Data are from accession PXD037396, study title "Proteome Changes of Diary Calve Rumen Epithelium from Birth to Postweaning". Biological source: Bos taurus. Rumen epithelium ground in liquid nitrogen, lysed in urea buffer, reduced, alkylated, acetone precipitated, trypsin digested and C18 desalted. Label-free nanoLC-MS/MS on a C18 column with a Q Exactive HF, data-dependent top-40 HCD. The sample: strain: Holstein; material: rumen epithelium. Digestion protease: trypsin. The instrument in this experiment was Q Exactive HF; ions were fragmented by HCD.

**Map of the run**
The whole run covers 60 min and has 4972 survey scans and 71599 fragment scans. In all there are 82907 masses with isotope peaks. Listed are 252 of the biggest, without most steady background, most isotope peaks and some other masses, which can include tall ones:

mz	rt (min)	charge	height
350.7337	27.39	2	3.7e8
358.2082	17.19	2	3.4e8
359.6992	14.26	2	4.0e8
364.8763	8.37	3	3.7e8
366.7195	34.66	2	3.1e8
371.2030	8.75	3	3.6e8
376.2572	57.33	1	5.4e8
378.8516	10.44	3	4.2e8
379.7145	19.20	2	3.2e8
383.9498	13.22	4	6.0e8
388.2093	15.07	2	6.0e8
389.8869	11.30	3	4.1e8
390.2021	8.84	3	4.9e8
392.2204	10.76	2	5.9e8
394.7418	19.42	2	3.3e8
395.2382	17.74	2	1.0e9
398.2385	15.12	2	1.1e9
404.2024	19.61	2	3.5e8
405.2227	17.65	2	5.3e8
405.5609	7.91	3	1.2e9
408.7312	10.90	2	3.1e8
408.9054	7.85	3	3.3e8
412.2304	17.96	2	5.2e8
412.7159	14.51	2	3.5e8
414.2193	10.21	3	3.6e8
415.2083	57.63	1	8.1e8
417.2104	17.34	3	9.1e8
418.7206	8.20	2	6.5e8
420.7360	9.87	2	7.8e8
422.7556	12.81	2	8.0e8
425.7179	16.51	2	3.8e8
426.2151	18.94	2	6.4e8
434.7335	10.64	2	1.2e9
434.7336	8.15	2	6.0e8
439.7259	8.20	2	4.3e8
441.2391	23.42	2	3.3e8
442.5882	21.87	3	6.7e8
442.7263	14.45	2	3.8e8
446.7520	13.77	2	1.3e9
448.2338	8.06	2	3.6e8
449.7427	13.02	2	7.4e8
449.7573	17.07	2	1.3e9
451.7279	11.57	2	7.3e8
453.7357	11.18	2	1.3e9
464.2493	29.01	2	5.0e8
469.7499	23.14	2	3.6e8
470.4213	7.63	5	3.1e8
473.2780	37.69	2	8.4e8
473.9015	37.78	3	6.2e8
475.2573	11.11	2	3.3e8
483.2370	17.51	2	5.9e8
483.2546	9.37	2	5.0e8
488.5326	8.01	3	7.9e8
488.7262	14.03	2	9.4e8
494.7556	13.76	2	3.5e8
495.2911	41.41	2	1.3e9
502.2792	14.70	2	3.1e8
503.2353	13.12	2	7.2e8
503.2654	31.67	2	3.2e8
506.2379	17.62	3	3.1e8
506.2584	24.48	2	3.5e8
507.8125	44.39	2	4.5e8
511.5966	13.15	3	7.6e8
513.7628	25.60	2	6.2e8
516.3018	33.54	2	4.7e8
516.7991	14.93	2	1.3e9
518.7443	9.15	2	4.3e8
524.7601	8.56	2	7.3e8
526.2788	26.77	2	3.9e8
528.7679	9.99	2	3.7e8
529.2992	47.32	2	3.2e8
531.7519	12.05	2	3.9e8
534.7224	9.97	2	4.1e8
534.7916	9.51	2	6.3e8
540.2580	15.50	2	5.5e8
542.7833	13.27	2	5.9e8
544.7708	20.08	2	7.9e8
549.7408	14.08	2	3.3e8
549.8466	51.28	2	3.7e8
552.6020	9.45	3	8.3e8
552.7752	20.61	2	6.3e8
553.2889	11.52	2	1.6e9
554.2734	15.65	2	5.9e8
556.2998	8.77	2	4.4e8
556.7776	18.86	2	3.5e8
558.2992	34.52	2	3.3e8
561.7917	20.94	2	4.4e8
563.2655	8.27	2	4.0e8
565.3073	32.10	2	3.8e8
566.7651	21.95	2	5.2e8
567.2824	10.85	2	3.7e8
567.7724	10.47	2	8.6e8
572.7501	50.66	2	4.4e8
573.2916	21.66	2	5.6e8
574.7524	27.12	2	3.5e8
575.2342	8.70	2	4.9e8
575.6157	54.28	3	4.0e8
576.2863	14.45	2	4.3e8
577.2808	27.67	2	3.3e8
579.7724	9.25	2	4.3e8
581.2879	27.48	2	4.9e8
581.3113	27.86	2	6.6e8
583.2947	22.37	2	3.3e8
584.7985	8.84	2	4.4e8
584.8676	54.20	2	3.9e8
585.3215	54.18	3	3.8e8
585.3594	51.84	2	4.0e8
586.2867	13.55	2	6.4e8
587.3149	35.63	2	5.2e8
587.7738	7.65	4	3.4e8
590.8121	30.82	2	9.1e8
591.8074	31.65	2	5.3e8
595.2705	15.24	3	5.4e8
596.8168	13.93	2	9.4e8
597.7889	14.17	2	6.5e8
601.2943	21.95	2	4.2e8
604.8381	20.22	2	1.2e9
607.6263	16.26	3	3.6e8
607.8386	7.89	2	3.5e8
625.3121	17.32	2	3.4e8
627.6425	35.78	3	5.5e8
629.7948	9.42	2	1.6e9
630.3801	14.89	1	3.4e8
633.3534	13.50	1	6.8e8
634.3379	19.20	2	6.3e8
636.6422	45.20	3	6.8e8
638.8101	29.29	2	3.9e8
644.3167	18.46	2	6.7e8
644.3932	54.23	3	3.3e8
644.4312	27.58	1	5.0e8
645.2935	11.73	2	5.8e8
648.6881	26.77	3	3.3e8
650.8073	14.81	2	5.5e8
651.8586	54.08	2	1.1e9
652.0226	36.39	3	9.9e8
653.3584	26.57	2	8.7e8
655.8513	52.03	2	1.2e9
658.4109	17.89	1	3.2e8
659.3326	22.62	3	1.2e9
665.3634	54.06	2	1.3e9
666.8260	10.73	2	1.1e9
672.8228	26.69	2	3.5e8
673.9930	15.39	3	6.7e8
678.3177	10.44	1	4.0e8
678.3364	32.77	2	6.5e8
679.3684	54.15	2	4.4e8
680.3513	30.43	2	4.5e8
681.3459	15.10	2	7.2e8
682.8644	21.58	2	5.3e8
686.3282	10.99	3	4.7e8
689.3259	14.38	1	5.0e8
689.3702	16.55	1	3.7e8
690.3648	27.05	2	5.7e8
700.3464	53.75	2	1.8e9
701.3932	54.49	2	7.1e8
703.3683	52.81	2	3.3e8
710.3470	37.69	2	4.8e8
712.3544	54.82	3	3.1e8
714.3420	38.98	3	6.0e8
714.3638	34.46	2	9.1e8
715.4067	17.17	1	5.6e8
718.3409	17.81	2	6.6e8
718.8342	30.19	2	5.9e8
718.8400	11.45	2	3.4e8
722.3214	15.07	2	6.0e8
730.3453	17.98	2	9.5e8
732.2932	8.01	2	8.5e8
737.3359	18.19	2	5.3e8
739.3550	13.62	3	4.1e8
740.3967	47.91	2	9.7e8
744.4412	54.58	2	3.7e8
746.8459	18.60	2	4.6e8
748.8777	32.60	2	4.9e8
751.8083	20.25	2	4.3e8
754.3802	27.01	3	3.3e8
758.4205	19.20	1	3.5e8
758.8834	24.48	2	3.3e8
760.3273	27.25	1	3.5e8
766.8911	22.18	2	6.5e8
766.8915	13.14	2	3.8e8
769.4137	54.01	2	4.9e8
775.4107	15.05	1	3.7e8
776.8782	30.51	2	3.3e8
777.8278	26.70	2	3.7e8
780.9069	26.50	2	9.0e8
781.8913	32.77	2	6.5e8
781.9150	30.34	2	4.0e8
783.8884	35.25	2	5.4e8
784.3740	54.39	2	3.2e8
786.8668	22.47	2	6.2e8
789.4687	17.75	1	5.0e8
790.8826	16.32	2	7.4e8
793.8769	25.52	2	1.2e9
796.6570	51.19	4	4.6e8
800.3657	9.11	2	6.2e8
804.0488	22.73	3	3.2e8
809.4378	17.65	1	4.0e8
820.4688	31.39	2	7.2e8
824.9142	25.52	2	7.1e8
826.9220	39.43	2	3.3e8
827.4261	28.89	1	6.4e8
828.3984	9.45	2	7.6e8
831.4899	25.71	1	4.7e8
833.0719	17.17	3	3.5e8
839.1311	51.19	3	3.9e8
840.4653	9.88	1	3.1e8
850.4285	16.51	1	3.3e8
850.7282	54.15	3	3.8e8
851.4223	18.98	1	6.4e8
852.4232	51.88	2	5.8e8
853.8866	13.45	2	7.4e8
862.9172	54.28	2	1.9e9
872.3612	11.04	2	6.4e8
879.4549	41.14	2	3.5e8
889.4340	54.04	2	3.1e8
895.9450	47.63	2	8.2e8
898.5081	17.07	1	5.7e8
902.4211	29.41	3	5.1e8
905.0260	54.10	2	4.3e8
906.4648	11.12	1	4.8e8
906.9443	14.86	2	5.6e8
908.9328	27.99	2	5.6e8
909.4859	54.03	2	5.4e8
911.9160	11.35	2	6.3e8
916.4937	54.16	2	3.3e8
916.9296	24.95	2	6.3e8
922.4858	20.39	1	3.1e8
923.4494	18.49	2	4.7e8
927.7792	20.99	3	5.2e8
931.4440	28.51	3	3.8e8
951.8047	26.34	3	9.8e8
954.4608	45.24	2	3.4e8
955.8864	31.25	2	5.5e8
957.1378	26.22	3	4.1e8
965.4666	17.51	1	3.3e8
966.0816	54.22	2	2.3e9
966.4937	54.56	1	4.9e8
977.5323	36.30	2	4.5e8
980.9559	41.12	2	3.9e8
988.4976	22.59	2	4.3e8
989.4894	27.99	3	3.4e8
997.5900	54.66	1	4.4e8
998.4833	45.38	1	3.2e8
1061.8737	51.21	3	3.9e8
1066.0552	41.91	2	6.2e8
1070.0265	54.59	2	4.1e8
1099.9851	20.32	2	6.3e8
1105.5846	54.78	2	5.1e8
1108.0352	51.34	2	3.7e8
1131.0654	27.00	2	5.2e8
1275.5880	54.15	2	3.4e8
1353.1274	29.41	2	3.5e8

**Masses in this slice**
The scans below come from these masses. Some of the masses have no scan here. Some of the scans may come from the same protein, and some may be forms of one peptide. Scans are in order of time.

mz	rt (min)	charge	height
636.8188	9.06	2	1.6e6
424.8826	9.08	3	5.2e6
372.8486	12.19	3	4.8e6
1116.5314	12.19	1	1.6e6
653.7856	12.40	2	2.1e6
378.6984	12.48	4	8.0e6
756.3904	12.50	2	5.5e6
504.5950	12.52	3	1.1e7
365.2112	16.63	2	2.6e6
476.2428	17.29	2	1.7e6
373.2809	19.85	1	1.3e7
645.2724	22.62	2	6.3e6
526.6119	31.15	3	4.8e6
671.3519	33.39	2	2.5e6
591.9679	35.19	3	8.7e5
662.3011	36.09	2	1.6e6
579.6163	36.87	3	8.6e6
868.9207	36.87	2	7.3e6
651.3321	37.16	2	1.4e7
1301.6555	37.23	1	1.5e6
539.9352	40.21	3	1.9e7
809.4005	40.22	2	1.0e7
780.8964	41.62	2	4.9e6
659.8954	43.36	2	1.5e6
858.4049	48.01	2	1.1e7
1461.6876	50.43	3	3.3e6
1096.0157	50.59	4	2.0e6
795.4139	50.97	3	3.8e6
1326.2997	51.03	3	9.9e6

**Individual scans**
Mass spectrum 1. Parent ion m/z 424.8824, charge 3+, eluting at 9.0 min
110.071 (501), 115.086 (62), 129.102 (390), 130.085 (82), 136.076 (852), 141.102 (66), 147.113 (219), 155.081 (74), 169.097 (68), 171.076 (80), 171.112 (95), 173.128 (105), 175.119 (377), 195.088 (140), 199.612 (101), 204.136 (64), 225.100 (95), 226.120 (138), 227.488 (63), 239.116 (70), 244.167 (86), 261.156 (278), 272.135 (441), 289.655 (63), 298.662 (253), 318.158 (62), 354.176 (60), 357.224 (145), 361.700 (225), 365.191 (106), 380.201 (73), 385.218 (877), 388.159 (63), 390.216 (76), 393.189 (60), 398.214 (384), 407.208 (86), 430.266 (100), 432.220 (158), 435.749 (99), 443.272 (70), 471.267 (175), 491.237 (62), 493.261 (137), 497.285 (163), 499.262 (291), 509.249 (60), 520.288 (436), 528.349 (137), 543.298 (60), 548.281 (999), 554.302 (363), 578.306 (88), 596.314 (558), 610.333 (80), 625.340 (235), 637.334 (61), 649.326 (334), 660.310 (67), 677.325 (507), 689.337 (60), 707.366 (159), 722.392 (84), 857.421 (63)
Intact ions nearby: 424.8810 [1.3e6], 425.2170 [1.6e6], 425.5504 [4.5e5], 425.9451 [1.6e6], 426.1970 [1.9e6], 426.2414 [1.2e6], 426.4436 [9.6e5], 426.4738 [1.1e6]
What it could be: {"RDLYEPTHGGK": 0.99}
Protein: 3'-phosphoadenosine 5'-phosphosulfate synthase 2 (PAPSS2, A0AAA9SQ55)
Interpreted peaks: 110.07: Imm-H, 129.10: y(1)-H2O, 130.09: y(1)-NH3, 136.08: Imm-Y, 147.11: y(1), 195.09: internal HG, 199.61: y(4)++, 204.14: y(2), 239.12: internal TH, 261.16: y(3), 272.14: b(2), 289.66: y(6)-H2O++, 298.66: y(6)++, 354.18: y(7)-H2O++, 357.22: a(3), 380.20: y(4)-H2O, 385.22: b(3), 393.19: internal PTHG, 398.21: y(4), 499.26: y(5), 520.29: a(4), 548.28: b(4), 578.31: y(6)-H2O, 596.31: y(6), 649.33: a(5), 677.33: b(5), 857.42: b(7)-H2O

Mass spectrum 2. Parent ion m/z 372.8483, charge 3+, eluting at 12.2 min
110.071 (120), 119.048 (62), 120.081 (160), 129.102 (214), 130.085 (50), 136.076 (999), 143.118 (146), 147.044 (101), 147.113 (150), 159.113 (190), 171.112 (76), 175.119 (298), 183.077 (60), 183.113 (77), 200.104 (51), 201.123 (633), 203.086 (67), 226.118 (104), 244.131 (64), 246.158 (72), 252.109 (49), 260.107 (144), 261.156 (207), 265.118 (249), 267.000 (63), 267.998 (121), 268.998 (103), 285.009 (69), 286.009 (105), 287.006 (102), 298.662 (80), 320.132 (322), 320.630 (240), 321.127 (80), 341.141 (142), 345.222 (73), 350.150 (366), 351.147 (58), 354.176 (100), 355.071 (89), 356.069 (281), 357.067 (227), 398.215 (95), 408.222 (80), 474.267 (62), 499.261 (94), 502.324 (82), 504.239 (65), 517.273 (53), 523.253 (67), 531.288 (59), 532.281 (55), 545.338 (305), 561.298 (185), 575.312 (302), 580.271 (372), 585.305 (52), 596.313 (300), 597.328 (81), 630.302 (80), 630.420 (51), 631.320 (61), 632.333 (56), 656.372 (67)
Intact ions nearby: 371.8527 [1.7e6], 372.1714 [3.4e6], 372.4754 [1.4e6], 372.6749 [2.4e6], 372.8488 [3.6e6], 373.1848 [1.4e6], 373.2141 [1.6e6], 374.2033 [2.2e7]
Relative to scan 1, the neutral mass is about 156.10 Da lighter. The peaks in common include scan 1's y(1), y(3), y(4), y(5), y(6) and y(6)++.
What it could be: {"DLYEPTHGGK": 0.99}
Protein: 3'-phosphoadenosine 5'-phosphosulfate synthase 2 (PAPSS2, A0AAA9SQ55)
Interpreted peaks: 110.07: Imm-H, 129.10: y(1)-H2O, 130.09: y(1)-NH3, 136.08: Imm-Y, 147.11: y(1), 201.12: a(2), 244.13: y(3)-NH3, 252.11: internal HGG, 261.16: y(3), 298.66: y(6)++, 354.18: y(7)-H2O++, 398.22: y(4), 499.26: y(5), 596.31: y(6)

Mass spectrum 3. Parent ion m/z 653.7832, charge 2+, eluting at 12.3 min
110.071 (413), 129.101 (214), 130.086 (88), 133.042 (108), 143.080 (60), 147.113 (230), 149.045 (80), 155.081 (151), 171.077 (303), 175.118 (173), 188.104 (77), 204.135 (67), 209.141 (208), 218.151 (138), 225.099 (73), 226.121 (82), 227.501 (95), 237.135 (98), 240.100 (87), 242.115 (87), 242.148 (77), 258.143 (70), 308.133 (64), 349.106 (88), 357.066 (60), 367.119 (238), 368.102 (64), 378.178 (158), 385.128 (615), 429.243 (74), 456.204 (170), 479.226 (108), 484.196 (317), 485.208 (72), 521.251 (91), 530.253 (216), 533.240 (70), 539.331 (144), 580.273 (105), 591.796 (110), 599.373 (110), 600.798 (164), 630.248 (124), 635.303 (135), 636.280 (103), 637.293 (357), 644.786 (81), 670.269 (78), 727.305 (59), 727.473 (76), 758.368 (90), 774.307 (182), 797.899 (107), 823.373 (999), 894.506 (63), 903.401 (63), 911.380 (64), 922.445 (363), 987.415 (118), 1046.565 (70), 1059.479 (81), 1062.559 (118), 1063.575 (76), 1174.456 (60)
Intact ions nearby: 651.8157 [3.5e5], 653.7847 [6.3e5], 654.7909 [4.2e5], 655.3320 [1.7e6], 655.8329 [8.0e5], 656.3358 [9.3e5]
What it could be: {"C[+57.0215]SHVWGTTC[+57.0215]AK": 0.99}
Protein: 3'-phosphoadenosine 5'-phosphosulfate synthase 2 (PAPSS2, A0AAA9SQ55)
Interpreted peaks: 110.07: Imm-H, 129.10: y(1)-H2O, 130.09: y(1)-NH3, 133.04: a(1), 147.11: y(1), 209.14: internal HV-CO, 218.15: y(2), 225.10: internal SH, 237.14: internal HV, 367.12: b(3)-H2O, 378.18: y(3), 385.13: b(3), 456.20: a(4), 479.23: y(4), 484.20: b(4), 521.25: y(9)-H2O++, 530.25: y(9)++, 580.27: y(5), 637.29: y(6), 644.79: precursor-H2O++, 670.27: b(5), 823.37: y(7), 911.38: b(8)-H2O, 922.45: y(8)

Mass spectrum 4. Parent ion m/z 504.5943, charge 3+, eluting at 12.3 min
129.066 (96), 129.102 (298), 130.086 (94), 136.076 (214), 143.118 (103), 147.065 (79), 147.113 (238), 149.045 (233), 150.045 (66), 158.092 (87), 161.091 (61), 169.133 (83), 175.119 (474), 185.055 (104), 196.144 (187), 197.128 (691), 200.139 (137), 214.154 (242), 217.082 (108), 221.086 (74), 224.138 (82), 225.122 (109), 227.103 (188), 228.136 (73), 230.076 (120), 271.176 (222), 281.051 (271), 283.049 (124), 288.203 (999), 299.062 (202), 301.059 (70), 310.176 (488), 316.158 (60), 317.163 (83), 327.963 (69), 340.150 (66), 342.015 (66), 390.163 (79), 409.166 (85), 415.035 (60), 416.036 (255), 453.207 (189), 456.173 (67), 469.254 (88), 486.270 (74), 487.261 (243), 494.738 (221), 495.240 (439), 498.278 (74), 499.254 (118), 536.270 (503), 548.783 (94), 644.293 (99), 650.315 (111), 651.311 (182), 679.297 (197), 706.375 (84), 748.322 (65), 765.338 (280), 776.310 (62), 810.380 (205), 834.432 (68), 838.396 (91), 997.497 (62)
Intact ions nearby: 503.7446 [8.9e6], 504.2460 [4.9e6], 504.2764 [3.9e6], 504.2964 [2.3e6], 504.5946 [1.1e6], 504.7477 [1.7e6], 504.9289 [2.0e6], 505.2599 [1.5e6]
What it could be: {"STNIVYQAHHVSR": 0.90}
Protein: 3'-phosphoadenosine 5'-phosphosulfate synthase 2 (PAPSS2, A0AAA9SQ55)
Interpreted peaks: 136.08: Imm-Y, 158.09: y(1)-NH3, 161.09: a(2), 175.12: y(1), 498.28: y(4), 499.25: y(8)++, 548.78: y(9)++, 706.38: y(6), 834.43: y(7), 997.50: y(8)

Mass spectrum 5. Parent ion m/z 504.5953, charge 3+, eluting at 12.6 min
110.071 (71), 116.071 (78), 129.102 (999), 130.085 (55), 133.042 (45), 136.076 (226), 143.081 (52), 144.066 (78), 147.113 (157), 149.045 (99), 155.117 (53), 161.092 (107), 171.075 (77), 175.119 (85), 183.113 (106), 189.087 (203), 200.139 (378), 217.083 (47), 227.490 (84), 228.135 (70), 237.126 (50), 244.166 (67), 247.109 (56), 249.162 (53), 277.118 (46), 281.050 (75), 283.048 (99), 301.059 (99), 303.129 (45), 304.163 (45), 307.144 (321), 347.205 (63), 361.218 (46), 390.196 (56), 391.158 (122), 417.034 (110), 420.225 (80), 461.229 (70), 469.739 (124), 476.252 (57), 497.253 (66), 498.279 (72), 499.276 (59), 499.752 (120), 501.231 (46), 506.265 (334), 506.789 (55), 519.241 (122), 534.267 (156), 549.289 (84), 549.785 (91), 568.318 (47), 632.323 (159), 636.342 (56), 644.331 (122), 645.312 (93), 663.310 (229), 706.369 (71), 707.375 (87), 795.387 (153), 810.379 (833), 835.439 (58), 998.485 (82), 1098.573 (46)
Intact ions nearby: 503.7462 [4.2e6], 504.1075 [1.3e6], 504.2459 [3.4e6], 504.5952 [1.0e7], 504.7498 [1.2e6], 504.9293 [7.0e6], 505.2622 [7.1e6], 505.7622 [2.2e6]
The same precursor as scan 4 and at about the same time. Recurring here: that scan's y(1), y(4) and y(6).
What it could be: {"STNIVYQAHHVSR": 0.90}
Protein: 3'-phosphoadenosine 5'-phosphosulfate synthase 2 (PAPSS2, A0AAA9SQ55)
Interpreted peaks: 110.07: Imm-H, 136.08: Imm-Y, 161.09: a(2), 171.08: b(2)-H2O, 175.12: y(1), 189.09: b(2), 303.13: b(3), 361.22: y(3), 498.28: y(4), 706.37: y(6)
Further peaks fit a co-eluting peptide: AKFENLC[+57.0215]K (2+, m/z 505.26): 147.11: y(1), 200.14: b(2), 307.14: y(2), 347.21: b(3), 420.23: y(3), 476.25: b(4), 534.27: y(4), 663.31: y(5), 810.38: y(6)

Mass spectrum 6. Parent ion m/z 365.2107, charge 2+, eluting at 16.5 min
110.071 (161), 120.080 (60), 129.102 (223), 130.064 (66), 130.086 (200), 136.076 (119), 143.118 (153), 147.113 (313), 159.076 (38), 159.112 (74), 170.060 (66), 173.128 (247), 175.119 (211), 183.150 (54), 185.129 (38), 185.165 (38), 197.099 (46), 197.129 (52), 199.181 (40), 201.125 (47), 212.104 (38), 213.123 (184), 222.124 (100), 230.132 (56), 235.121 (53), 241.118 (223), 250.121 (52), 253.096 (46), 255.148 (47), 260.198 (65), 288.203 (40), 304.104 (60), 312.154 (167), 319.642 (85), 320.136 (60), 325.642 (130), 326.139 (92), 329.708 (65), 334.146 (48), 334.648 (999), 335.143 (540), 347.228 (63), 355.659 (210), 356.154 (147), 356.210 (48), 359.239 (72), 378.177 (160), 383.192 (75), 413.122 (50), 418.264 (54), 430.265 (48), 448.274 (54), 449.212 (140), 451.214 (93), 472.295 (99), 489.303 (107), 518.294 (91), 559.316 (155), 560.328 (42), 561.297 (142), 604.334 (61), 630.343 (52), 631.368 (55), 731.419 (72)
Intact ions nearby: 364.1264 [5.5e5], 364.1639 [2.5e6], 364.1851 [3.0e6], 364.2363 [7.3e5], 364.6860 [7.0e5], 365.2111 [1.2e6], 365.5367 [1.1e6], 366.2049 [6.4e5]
What it could be: {"[+26.0157]-VDAASLK": 0.85}
Protein: Decorin (DCN, P21793)
Interpreted peaks: 129.10: y(1)-H2O, 130.09: y(1)-NH3, 147.11: y(1), 201.13: y(4)-NH3++, 213.12: a(2), 241.12: b(2), 260.20: y(2), 312.15: b(3), 347.23: y(3), 383.19: b(4), 418.26: y(4), 489.30: y(5), 604.33: y(6)

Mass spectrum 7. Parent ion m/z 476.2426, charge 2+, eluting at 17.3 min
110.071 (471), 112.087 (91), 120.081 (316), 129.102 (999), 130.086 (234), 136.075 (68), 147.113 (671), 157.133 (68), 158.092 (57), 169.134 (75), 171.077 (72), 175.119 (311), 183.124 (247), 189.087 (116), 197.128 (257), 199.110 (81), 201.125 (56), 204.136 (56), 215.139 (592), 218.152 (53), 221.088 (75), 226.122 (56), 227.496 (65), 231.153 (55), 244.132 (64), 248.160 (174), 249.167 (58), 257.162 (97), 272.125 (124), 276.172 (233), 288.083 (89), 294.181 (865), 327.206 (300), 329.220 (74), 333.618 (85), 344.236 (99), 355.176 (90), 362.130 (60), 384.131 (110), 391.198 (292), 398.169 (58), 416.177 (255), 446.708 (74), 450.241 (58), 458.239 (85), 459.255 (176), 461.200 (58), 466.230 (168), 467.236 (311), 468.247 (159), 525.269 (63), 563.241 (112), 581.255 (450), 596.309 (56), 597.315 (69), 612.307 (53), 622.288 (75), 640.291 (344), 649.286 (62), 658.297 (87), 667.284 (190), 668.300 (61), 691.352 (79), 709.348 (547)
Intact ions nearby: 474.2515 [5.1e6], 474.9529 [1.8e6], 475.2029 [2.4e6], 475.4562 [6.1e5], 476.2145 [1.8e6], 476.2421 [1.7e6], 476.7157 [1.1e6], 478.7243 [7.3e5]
What it could be: {"EIKDGDFK": 0.99}
Protein: Decorin (DCN, P21793)
Interpreted peaks: 120.08: Imm-F, 129.10: y(1)-H2O, 130.09: y(1)-NH3, 147.11: y(1), 215.14: a(2), 276.17: y(2)-H2O, 288.08: internal DGD, 294.18: y(2), 355.18: y(6)++, 391.20: y(3)-H2O, 416.18: internal KDGD, 466.23: y(4), 467.24: precursor-H2O++, 468.25: b(4)-H2O, 525.27: b(5)-H2O, 563.24: y(5)-H2O, 581.26: y(5), 640.29: b(6)-H2O, 658.30: b(6), 691.35: y(6)-H2O, 709.35: y(6)

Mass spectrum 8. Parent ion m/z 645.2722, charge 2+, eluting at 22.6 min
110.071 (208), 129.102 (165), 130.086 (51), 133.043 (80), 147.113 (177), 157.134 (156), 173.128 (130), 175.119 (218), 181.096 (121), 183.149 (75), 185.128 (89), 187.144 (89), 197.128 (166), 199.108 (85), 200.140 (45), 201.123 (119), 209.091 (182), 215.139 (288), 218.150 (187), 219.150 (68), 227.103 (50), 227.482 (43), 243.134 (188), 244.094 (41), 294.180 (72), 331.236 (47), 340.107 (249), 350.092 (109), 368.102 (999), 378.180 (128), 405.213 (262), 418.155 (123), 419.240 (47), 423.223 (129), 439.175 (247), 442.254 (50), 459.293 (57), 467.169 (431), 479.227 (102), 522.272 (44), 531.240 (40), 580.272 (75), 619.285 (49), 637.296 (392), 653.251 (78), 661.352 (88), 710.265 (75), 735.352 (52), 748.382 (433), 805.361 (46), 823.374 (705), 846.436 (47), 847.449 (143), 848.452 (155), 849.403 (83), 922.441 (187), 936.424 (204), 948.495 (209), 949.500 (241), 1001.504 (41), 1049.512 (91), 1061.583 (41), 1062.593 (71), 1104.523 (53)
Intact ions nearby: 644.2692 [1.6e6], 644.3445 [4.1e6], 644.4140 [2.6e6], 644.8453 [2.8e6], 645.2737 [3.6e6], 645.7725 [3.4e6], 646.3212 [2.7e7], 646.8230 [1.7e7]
Against scan 3, this peptide measures about 17.02 Da lighter. Shared peaks include that scan's y(1), y(2), y(3), y(4), y(5), y(6), y(7) and y(8). Shifted by that mass: that scan's b(3) to 368.10, b(4) to 467.17, b(5) to 653.25.
What it could be: {"C[+39.9949]SHVWGTTC[+57.0215]AK": 0.70}
Protein: 3'-phosphoadenosine 5'-phosphosulfate synthase 2 (PAPSS2, A0AAA9SQ55), if the peptide is right
Interpreted peaks: 110.07: Imm-H, 129.10: y(1)-H2O, 130.09: y(1)-NH3, 133.04: Imm-C(cam), 147.11: y(1), 200.14: y(2)-H2O, 201.12: y(2)-NH3, 218.15: y(2), 340.11: a(3), 350.09: b(3)-H2O, 368.10: b(3), 378.18: y(3), 439.18: a(4), 467.17: b(4), 479.23: y(4), 580.27: y(5), 619.29: y(6)-H2O, 637.30: y(6), 653.25: b(5), 710.27: b(6), 805.36: y(7)-H2O, 823.37: y(7), 922.44: y(8)

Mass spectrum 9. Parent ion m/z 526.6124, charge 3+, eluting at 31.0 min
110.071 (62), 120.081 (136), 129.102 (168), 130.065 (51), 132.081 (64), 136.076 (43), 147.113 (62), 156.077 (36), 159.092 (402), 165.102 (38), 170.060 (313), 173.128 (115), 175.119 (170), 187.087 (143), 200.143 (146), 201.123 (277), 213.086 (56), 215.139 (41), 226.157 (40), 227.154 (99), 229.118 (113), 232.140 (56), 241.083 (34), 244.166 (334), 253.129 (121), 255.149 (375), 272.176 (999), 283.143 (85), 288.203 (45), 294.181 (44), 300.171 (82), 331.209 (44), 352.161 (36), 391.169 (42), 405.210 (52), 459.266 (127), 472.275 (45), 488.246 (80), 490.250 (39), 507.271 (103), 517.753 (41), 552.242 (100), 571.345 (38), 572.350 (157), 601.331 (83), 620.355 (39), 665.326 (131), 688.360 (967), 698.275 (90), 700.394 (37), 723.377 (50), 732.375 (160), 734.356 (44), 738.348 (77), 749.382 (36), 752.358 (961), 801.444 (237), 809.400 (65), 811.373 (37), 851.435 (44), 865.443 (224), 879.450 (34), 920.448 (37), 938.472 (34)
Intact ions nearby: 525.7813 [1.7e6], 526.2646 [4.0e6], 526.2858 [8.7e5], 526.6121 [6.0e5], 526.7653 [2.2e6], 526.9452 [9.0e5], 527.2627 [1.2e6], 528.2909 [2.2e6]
What it could be: {"QHAAVLEEEVLDPK": 0.90}
Protein: 3'-phosphoadenosine 5'-phosphosulfate synthase 2 (PAPSS2, A0AAA9SQ55)
Interpreted peaks: 110.07: Imm-H, 129.10: y(1)-H2O, 147.11: y(1), 226.16: y(2)-H2O, 244.17: y(2), 391.17: b(4)-NH3, 472.28: y(4), 490.25: b(5)-NH3, 507.27: b(5), 571.35: y(5), 620.36: b(6), 700.39: y(6), 732.38: b(7)-NH3, 749.38: b(7)
Further peaks fit a co-eluting peptide: GDFC[+57.0215]IQVGR (2+, m/z 526.25): 175.12: y(1), 232.14: y(2), 331.21: y(3), 459.27: y(4), 572.35: y(5), 879.45: y(7)

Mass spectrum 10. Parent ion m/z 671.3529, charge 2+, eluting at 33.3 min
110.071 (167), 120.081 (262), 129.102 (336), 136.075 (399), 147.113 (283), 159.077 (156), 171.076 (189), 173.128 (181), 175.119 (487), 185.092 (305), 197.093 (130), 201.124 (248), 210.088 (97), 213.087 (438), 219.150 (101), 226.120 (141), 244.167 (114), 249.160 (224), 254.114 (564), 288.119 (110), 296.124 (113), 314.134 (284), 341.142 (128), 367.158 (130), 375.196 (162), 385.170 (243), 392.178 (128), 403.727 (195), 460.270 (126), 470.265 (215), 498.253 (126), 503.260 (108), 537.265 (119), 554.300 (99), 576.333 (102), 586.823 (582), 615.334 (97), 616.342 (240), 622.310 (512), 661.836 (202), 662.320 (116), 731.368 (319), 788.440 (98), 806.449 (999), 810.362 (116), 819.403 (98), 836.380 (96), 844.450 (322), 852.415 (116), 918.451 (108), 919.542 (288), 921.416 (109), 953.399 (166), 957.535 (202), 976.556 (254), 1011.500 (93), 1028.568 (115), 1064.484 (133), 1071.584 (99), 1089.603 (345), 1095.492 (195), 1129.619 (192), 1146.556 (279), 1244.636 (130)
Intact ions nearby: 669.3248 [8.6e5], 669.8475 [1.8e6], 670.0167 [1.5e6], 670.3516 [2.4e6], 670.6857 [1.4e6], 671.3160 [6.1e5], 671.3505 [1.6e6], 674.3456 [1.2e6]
What it could be: {"PDTALLDLQNNK": 0.99}
Protein: Decorin (DCN, P21793)
Interpreted peaks: 129.10: y(1)-H2O, 147.11: y(1), 185.09: a(2), 213.09: b(2), 288.12: internal DTA, 296.12: b(3)-H2O, 314.13: b(3), 367.16: b(4)-H2O, 375.20: y(3), 385.17: b(4), 470.27: y(8)-H2O++, 498.25: b(5), 503.26: y(4), 616.34: y(5), 731.37: y(6), 844.45: y(7), 957.54: y(8), 1028.57: y(9), 1129.62: y(10), 1244.64: y(11)

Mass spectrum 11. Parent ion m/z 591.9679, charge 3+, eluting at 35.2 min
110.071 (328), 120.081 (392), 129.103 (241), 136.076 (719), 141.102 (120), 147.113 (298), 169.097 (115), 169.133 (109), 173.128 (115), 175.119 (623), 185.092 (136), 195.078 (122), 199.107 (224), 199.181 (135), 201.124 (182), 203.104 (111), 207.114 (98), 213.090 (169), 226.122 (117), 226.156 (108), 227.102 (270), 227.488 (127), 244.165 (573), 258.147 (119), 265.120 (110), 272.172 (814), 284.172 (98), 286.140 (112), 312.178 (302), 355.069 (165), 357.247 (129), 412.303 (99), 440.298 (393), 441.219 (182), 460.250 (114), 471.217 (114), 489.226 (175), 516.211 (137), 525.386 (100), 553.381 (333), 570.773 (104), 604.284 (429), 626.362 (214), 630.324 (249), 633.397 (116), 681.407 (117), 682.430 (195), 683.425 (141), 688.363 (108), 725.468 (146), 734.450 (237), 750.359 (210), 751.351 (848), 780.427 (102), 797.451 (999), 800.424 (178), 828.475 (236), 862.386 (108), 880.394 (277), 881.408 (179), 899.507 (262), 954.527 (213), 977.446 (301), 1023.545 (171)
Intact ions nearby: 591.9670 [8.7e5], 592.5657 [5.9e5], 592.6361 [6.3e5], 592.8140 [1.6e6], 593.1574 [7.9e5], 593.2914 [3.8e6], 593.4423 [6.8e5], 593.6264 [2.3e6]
What it could be: {"RVAILEDPEFYEHR": 0.99}
Protein: 3'-phosphoadenosine 5'-phosphosulfate synthase 2 (PAPSS2, A0AAA9SQ55)
Interpreted peaks: 110.07: Imm-H, 120.08: b(2)-NH3++, 136.08: Imm-Y, 175.12: y(1), 199.11: internal PE-CO, 227.10: internal PE, 312.18: y(2), 412.30: a(4), 440.30: b(4), 441.22: y(3), 489.23: y(7)++, 525.39: a(5), 553.38: b(5), 604.28: y(4), 682.43: b(6), 751.35: y(5), 780.43: b(7)-NH3, 797.45: b(7), 862.39: y(6)-H2O, 880.39: y(6), 977.45: y(7), 1023.55: b(9)

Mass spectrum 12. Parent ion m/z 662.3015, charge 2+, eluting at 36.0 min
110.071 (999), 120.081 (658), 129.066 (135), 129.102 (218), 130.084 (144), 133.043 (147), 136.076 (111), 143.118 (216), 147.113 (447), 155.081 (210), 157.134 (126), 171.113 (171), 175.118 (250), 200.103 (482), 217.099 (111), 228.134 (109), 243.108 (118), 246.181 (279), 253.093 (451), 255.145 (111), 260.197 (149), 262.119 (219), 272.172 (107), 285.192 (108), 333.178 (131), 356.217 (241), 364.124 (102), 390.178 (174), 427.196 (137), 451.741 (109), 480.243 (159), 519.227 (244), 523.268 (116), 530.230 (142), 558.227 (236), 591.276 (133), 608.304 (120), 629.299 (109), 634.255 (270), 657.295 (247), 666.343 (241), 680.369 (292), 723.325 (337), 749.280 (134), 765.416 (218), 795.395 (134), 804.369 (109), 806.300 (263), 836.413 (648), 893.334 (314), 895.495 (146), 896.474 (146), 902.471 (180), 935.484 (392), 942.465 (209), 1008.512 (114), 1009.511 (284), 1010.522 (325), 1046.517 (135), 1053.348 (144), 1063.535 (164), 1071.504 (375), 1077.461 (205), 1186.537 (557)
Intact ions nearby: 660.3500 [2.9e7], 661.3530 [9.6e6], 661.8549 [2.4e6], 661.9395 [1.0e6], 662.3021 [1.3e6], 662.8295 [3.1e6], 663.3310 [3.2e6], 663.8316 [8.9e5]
What it could be: {"HDEFDFISGTR": 0.99}
Protein: 3'-phosphoadenosine 5'-phosphosulfate synthase 2 (PAPSS2, A0AAA9SQ55)
Interpreted peaks: 110.07: Imm-H, 120.08: Imm-F, 175.12: y(1), 253.09: b(2), 364.12: b(3)-H2O, 680.37: y(6), 795.40: y(7), 942.47: y(8), 1071.50: y(9), 1186.54: y(10)
Further peaks fit a co-eluting peptide: FNQVLDQFGEK (2+, m/z 662.83): 147.11: y(1), 262.12: b(2), 333.18: y(3), 390.18: b(3), 480.24: y(4), 608.30: y(5), 723.33: y(6), 836.41: y(7), 935.48: y(8), 1063.54: y(9)

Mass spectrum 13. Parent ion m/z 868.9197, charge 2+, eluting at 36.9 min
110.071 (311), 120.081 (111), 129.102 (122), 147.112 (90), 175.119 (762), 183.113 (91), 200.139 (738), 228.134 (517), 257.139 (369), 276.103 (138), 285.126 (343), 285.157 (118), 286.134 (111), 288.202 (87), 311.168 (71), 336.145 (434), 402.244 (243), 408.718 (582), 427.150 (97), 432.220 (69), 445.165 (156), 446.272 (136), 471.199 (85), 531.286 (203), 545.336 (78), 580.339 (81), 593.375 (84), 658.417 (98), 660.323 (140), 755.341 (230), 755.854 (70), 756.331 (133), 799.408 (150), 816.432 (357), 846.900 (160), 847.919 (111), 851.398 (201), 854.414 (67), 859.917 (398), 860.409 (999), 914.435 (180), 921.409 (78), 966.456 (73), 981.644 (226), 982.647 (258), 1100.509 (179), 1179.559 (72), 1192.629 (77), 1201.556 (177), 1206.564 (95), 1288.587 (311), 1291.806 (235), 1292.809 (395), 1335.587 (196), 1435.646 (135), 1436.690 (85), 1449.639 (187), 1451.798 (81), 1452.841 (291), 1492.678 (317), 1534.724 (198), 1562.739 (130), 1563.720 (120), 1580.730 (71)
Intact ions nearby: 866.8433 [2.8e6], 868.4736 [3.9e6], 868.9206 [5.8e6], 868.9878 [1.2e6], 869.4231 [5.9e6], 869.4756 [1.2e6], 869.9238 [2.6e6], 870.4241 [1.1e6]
What it could be: {"NLGFSTWDREENIR": 0.99}
Protein: 3'-phosphoadenosine 5'-phosphosulfate synthase 2 (PAPSS2, A0AAA9SQ55)
Interpreted peaks: 120.08: Imm-F, 175.12: y(1), 200.14: a(2), 228.13: b(2), 285.16: b(3), 288.20: y(2), 402.24: y(3), 432.22: b(4), 531.29: y(4), 660.32: y(5), 799.41: y(6)-NH3, 816.43: y(6), 859.92: precursor-H2O++, 860.41: precursor-NH3++, 914.44: y(7)-NH3, 921.41: b(8), 1100.51: y(8)-NH3, 1201.56: y(9)-NH3, 1206.56: b(10), 1288.59: y(10)-NH3, 1335.59: b(11), 1435.65: y(11)-NH3, 1449.64: b(12), 1492.68: y(12)-NH3, 1534.72: a(13), 1562.74: b(13)

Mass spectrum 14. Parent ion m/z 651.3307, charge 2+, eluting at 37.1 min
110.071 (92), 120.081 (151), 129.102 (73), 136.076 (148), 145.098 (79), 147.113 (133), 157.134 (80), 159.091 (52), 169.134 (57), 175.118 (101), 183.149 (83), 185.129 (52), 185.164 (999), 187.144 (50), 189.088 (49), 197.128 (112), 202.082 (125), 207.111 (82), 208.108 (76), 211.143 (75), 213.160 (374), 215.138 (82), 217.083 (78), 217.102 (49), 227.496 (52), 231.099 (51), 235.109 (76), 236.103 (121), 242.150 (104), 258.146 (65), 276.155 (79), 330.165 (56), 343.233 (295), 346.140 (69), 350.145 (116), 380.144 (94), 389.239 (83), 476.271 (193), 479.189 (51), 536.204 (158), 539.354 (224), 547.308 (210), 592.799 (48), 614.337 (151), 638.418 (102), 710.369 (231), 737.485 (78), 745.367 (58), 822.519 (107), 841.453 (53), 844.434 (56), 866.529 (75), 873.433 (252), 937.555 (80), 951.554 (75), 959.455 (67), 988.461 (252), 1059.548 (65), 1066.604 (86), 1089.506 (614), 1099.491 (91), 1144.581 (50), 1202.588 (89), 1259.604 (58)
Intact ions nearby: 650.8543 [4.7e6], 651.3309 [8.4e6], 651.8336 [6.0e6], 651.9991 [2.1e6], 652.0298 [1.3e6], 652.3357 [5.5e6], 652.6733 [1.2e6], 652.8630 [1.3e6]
What it could be: {"VLTDYYASLEK": 0.99}
Protein: 3'-phosphoadenosine 5'-phosphosulfate synthase 2 (PAPSS2, A0AAA9SQ55)
Interpreted peaks: 129.10: y(1)-H2O, 136.08: Imm-Y, 147.11: y(1), 185.16: a(2), 187.14: internal LT-CO, 189.09: internal TD-CO, 197.13: internal LT-H2O, 207.11: internal YA-CO, 213.16: b(2), 215.14: internal LT, 217.08: internal TD, 235.11: internal YA, 258.15: y(2)-H2O, 276.16: y(2), 330.17: internal LTD, 380.14: internal TDY, 389.24: y(3), 476.27: y(4), 547.31: y(5), 592.80: y(10)-H2O++, 710.37: y(6), 873.43: y(7), 988.46: y(8), 1089.51: y(9), 1202.59: y(10)
Further peaks fit a co-eluting peptide: SNAPILVDGKDVMPEVNR (3+, m/z 652.01): 175.12: y(1), 202.08: b(2), 745.37: y(6), 844.43: y(7), 959.46: y(8), 1144.58: y(10), 1259.60: y(11)

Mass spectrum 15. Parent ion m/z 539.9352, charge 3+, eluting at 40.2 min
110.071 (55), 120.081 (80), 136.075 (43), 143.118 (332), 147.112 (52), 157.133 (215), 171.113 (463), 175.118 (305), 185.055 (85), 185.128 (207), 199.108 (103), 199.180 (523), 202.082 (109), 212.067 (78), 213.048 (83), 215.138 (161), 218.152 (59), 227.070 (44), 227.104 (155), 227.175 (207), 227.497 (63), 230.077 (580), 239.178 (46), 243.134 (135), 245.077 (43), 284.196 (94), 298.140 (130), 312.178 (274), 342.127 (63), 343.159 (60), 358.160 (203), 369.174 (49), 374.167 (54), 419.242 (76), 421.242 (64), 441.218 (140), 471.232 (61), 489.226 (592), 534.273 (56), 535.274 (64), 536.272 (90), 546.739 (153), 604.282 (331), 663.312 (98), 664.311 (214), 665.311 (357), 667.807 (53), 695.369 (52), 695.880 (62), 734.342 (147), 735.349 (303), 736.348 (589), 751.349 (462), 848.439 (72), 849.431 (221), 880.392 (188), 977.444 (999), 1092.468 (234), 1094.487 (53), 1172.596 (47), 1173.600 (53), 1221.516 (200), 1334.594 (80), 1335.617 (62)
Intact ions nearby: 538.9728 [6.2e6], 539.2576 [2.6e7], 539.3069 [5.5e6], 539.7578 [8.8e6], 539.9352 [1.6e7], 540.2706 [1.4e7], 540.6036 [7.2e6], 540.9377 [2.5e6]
Compared with scan 11, the neutral mass is about 156.10 Da lighter. The peaks in common include scan 11's y(1), y(2), y(3), y(4), y(5), y(6), y(7) and y(7)++. Moved by the same mass: scan 11's b(4) to 284.20 (b(3) here).
What it could be: {"VAILEDPEFYEHR": 0.99}
Protein: 3'-phosphoadenosine 5'-phosphosulfate synthase 2 (PAPSS2, A0AAA9SQ55)
Interpreted peaks: 110.07: Imm-H, 120.08: Imm-F, 136.08: Imm-Y, 143.12: a(2), 157.13: internal AI-CO, 171.11: b(2), 175.12: y(1), 185.13: internal AI, 199.18: internal IL-CO, 215.14: internal LE-CO, 227.18: internal IL, 243.13: internal LE, 245.08: internal ED, 284.20: b(3), 312.18: y(2), 342.13: internal EDP, 358.16: internal LED, 374.17: internal PEF, 441.22: y(3), 489.23: y(7)++, 546.74: y(8)++, 604.28: y(4), 667.81: y(10)++, 751.35: y(5), 849.43: b(8)-H2O, 880.39: y(6), 977.44: y(7), 1092.47: y(8), 1221.52: y(9), 1334.59: y(10)
Further peaks fit a co-eluting peptide: DNLAEDIMR (2+, m/z 538.76): 230.08: b(2), 343.16: b(3), 419.24: y(3), 534.27: y(4), 663.31: y(5)

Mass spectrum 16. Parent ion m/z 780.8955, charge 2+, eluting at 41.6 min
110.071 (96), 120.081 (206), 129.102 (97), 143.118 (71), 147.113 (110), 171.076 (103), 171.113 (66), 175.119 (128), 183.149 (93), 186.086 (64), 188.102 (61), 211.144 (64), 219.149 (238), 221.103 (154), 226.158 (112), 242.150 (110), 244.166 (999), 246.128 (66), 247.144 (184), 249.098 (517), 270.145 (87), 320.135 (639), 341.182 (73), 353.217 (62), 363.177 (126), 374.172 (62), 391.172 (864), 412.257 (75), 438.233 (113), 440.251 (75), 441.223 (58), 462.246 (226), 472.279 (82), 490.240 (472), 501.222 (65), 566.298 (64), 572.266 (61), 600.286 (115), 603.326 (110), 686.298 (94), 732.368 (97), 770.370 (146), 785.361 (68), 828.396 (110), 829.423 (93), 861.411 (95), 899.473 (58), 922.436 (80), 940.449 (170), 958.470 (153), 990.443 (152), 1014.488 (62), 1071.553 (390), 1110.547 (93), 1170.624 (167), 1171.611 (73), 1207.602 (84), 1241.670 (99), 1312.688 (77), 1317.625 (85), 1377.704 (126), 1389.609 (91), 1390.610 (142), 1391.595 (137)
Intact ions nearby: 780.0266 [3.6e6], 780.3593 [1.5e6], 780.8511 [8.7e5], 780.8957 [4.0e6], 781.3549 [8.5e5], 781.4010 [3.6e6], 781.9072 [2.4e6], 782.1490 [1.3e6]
Compared with scan 9, the neutral mass is about 17.04 Da lighter. Shared peaks include scan 9's y(1), y(2) and y(4). Shifted by that mass: scan 9's b(5) to 490.24, b(6) to 603.33.
What it could be: {"[-17.0265]-QHAAVLEEEVLDPK": 0.99}
Protein: 3'-phosphoadenosine 5'-phosphosulfate synthase 2 (PAPSS2, A0AAA9SQ55)
Interpreted peaks: 110.07: Imm-H, 129.10: y(1)-H2O, 143.12: internal AV-CO, 147.11: y(1), 171.11: internal AV, 221.10: a(2), 242.15: internal AAV, 244.17: y(2), 249.10: b(2), 320.14: b(3), 341.18: y(3)-H2O, 363.18: a(4), 391.17: b(4), 462.25: a(5), 472.28: y(4), 490.24: b(5), 501.22: internal LEEE, 603.33: b(6), 732.37: b(7), 829.42: y(7), 861.41: b(8), 940.45: y(8)-H2O, 958.47: y(8), 990.44: b(9), 1071.55: y(9), 1170.62: y(10), 1241.67: y(11), 1312.69: y(12), 1317.63: b(12)

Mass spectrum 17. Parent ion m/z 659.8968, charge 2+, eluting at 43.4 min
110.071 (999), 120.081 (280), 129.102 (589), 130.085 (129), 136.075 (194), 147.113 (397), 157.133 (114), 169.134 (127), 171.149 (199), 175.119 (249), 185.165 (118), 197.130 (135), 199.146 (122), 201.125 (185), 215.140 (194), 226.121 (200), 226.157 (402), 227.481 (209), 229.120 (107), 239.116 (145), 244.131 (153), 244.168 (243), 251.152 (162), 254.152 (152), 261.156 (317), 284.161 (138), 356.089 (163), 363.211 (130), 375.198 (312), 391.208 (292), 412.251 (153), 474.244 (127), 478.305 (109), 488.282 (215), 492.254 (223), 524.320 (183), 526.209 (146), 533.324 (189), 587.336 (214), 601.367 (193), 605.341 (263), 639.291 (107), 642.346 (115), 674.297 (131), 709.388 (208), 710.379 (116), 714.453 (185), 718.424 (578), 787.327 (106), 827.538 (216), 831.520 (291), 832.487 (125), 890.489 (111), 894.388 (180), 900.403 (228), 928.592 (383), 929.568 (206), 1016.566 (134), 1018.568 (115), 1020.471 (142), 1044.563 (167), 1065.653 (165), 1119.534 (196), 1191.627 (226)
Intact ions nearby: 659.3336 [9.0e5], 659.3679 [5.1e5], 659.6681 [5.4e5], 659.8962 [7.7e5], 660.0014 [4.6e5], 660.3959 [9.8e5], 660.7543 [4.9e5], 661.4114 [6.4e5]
What it could be: {"[+26.0157]-NLHTLILINNK": 0.90}
Protein: Decorin (DCN, P21793)
Interpreted peaks: 110.07: Imm-H, 129.10: y(1)-H2O, 130.09: y(1)-NH3, 147.11: y(1), 197.13: internal TL-H2O, 215.14: internal TL, 226.16: a(2), 239.12: internal HT, 244.13: y(2)-NH3, 251.15: internal LH, 254.15: b(2), 261.16: y(2), 363.21: a(3), 375.20: y(3), 391.21: b(3), 474.24: b(4)-H2O, 488.28: y(4), 492.25: b(4), 524.32: y(9)-H2O++, 533.32: y(9)++, 587.34: b(5)-H2O, 601.37: y(5), 605.34: b(5), 714.45: y(6), 718.42: b(6), 827.54: y(7), 831.52: b(7), 928.59: y(8), 1065.65: y(9)

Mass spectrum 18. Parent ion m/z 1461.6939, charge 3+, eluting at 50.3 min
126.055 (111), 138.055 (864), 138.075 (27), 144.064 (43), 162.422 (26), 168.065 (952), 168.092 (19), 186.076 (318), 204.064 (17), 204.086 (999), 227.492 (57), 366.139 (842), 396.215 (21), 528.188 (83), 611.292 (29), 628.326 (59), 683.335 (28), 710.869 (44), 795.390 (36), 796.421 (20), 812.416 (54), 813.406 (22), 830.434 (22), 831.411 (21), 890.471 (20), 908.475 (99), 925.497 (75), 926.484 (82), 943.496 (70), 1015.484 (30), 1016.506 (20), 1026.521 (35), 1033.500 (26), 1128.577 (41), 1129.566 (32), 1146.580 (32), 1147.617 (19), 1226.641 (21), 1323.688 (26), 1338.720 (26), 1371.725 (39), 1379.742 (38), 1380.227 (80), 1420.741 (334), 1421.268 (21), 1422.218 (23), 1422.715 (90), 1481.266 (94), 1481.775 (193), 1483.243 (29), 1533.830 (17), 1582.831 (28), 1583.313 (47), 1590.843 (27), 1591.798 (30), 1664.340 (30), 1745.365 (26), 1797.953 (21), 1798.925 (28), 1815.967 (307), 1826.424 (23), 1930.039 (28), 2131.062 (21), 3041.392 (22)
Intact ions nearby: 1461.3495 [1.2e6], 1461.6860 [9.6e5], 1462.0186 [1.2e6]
What it could be: {"IADTN[+1622.5816]ITTIPQGLPPSLTELHLDGNK isolated at M+2": 0.90}
Protein: Decorin (DCN, P21793)
Interpreted peaks: 138.06: HexNAc fragment, 144.06: HexNAc fragment, 168.07: HexNAc-2H2O, 186.08: HexNAc-H2O, 204.09: HexNAc, 366.14: HexHexNAc, 528.19: Hex2HexNAc, 611.29: b(6)-NH3, 628.33: b(6), 683.34: y(6), 710.87: y(13)++, 796.42: y(7), 812.42: b(8)-H2O, 813.41: b(8)-NH3, 830.43: b(8), 908.48: y(17)++, 925.50: b(9)-H2O, 926.48: b(9)-NH3, 943.50: b(9), 1026.52: y(9), 1226.64: y(11), 1323.69: y(12), 1338.72: b(13), 1379.74: Y0++, 1420.74: y(13), 1481.27: Y1++, 1481.78: Y1++ isotope, 1533.83: y(14), 1582.83: Y2++, 1590.84: y(15), 1797.95: y(17)-H2O, 1798.93: y(17)-NH3, 1815.97: y(17)

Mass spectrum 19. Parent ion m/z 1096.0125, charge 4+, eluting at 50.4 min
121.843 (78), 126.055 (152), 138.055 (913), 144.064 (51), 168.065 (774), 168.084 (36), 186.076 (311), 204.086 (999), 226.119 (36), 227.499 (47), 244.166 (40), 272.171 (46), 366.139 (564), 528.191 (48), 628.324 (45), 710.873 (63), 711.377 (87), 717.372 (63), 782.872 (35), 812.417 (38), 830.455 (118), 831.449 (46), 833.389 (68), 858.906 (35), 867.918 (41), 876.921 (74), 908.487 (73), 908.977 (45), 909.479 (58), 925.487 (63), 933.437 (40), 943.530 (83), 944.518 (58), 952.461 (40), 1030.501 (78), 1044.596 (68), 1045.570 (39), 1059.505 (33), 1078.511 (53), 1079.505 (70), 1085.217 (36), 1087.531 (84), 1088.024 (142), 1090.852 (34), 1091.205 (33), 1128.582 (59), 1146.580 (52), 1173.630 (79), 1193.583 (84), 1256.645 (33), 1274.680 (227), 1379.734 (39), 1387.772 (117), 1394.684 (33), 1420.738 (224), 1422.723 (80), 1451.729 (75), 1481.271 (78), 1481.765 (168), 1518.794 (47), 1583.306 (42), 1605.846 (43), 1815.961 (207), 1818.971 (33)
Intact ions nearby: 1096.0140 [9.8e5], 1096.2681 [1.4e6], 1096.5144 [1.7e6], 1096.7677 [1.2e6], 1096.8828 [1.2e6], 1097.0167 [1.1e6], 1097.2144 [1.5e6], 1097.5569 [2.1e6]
What it could be: no reliable match

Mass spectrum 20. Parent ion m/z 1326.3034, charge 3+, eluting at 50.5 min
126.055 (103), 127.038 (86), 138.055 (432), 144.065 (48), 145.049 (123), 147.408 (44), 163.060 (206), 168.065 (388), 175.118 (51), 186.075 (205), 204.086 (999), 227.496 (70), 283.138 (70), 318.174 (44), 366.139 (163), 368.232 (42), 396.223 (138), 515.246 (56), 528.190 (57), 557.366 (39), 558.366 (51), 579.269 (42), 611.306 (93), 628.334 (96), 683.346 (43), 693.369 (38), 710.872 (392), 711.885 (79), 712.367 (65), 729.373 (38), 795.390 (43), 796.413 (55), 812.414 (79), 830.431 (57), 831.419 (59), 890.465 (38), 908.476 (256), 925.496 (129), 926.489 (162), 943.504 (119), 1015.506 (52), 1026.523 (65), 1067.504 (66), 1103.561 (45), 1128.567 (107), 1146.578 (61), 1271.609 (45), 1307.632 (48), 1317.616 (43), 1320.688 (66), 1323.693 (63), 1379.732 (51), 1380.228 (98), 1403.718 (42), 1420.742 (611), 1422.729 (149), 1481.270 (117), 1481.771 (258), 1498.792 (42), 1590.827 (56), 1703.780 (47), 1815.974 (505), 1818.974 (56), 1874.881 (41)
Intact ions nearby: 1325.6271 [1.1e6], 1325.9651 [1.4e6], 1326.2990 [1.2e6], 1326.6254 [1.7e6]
What it could be: {"IADTN[+1216.4229]ITTIPQGLPPSLTELHLDGNK isolated at M+2": 0.90}
Protein: Decorin (DCN, P21793)
Interpreted peaks: 138.06: HexNAc fragment, 144.07: HexNAc fragment, 168.07: HexNAc-2H2O, 186.08: HexNAc-H2O, 204.09: HexNAc, 283.14: internal PQG, 318.17: y(3), 366.14: HexHexNAc, 396.22: internal IPQG, 515.25: b(5), 528.19: Hex2HexNAc, 611.31: b(6)-NH3, 628.33: b(6), 683.35: y(6), 710.87: y(13)++, 729.37: b(7), 812.41: b(8)-H2O, 830.43: b(8), 908.48: y(17)++, 925.50: b(9)-H2O, 926.49: b(9)-NH3, 943.50: b(9), 1026.52: y(9), 1323.69: y(12), 1379.73: Y0++, 1380.23: Y0++ isotope, 1403.72: y(13)-NH3, 1420.74: y(13), 1481.27: Y1++, 1481.77: Y1++ isotope, 1590.83: y(15), 1815.97: y(17)

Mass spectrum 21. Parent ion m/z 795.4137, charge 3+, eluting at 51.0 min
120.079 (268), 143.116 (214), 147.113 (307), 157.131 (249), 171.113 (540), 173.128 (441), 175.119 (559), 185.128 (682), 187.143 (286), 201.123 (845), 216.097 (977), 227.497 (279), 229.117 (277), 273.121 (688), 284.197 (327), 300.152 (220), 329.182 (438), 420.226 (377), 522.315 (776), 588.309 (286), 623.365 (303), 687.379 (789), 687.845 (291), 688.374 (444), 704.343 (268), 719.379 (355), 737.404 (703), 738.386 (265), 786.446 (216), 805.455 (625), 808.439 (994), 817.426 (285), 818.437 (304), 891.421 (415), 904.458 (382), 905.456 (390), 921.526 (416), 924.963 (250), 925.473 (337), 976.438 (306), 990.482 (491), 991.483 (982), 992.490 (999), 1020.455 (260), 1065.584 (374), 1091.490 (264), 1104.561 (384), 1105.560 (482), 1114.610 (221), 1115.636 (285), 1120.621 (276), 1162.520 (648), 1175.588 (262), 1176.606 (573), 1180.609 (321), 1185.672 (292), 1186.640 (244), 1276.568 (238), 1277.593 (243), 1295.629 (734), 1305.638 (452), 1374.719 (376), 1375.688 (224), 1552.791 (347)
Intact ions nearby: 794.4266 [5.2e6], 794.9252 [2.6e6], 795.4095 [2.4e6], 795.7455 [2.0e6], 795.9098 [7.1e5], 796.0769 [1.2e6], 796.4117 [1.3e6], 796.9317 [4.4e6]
What it could be: {"LGLSFNSISAVDN[+0.9840]GSLANTPHLR": 0.99}
Protein: Decorin (DCN, P21793)
Interpreted peaks: 120.08: Imm-F, 143.12: a(2), 171.11: b(2), 175.12: y(1), 284.20: b(3), 329.18: internal GSLA, 522.32: y(4), 623.37: y(5), 719.38: b(7), 737.40: y(6), 808.44: y(7), 921.53: y(8), 924.96: y(18)-H2O++, 1065.58: y(10), 1105.56: b(22)++, 1180.61: y(11), 1295.63: y(12)

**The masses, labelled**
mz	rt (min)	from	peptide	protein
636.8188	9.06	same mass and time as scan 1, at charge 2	RDLYEPTHGGK	PAPSS2
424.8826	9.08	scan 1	RDLYEPTHGGK	PAPSS2
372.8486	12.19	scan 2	DLYEPTHGGK	PAPSS2
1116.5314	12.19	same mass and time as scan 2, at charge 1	DLYEPTHGGK	PAPSS2
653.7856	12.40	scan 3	C[+57.0215]SHVWGTTC[+57.0215]AK	PAPSS2
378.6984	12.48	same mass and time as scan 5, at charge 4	STNIVYQAHHVSR	PAPSS2
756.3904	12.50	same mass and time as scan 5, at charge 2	STNIVYQAHHVSR	PAPSS2
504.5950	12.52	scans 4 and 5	STNIVYQAHHVSR	PAPSS2
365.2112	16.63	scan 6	[+26.0157]-VDAASLK	DCN
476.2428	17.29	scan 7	EIKDGDFK	DCN
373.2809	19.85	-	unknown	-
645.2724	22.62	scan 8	C[+39.9949]SHVWGTTC[+57.0215]AK (uncertain)	PAPSS2, if the peptide is right
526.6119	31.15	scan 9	QHAAVLEEEVLDPK	PAPSS2
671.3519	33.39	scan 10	PDTALLDLQNNK	DCN
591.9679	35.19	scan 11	RVAILEDPEFYEHR	PAPSS2
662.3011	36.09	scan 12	HDEFDFISGTR	PAPSS2
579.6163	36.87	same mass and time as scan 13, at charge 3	NLGFSTWDREENIR	PAPSS2
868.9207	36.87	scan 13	NLGFSTWDREENIR	PAPSS2
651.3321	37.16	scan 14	VLTDYYASLEK	PAPSS2
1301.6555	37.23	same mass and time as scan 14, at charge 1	VLTDYYASLEK	PAPSS2
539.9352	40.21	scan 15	VAILEDPEFYEHR	PAPSS2
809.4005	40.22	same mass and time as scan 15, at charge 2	VAILEDPEFYEHR	PAPSS2
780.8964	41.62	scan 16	[-17.0265]-QHAAVLEEEVLDPK	PAPSS2
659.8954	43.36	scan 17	[+26.0157]-NLHTLILINNK	DCN
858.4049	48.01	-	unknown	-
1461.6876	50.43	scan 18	IADTN[+1622.5816]ITTIPQGLPPSLTELHLDGNK isolated at M+2	DCN
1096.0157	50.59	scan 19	unknown	-
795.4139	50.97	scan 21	LGLSFNSISAVDN[+0.9840]GSLANTPHLR	DCN
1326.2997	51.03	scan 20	IADTN[+1216.4229]ITTIPQGLPPSLTELHLDGNK isolated at M+2	DCN

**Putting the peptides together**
- Scans 1, 2, 3, 4, 5, 9, 11, 12, 13, 14, 15 and 16: 10 peptides of 3'-phosphoadenosine 5'-phosphosulfate synthase 2 (PAPSS2, A0AAA9SQ55). These scans cover residues 16-28, 89-102, 330-343, 348-358, 467-480, 530-540, 576-586 and 609-619 of its 621 residues. Scan 8 may belong here too.
- Scans 6, 7, 10, 17, 18, 20 and 21: 6 peptides of Decorin (DCN, P21793). These scans cover residues 82-93, 96-103, 107-117, 208-233, 237-243 and 251-273 of its 360 residues.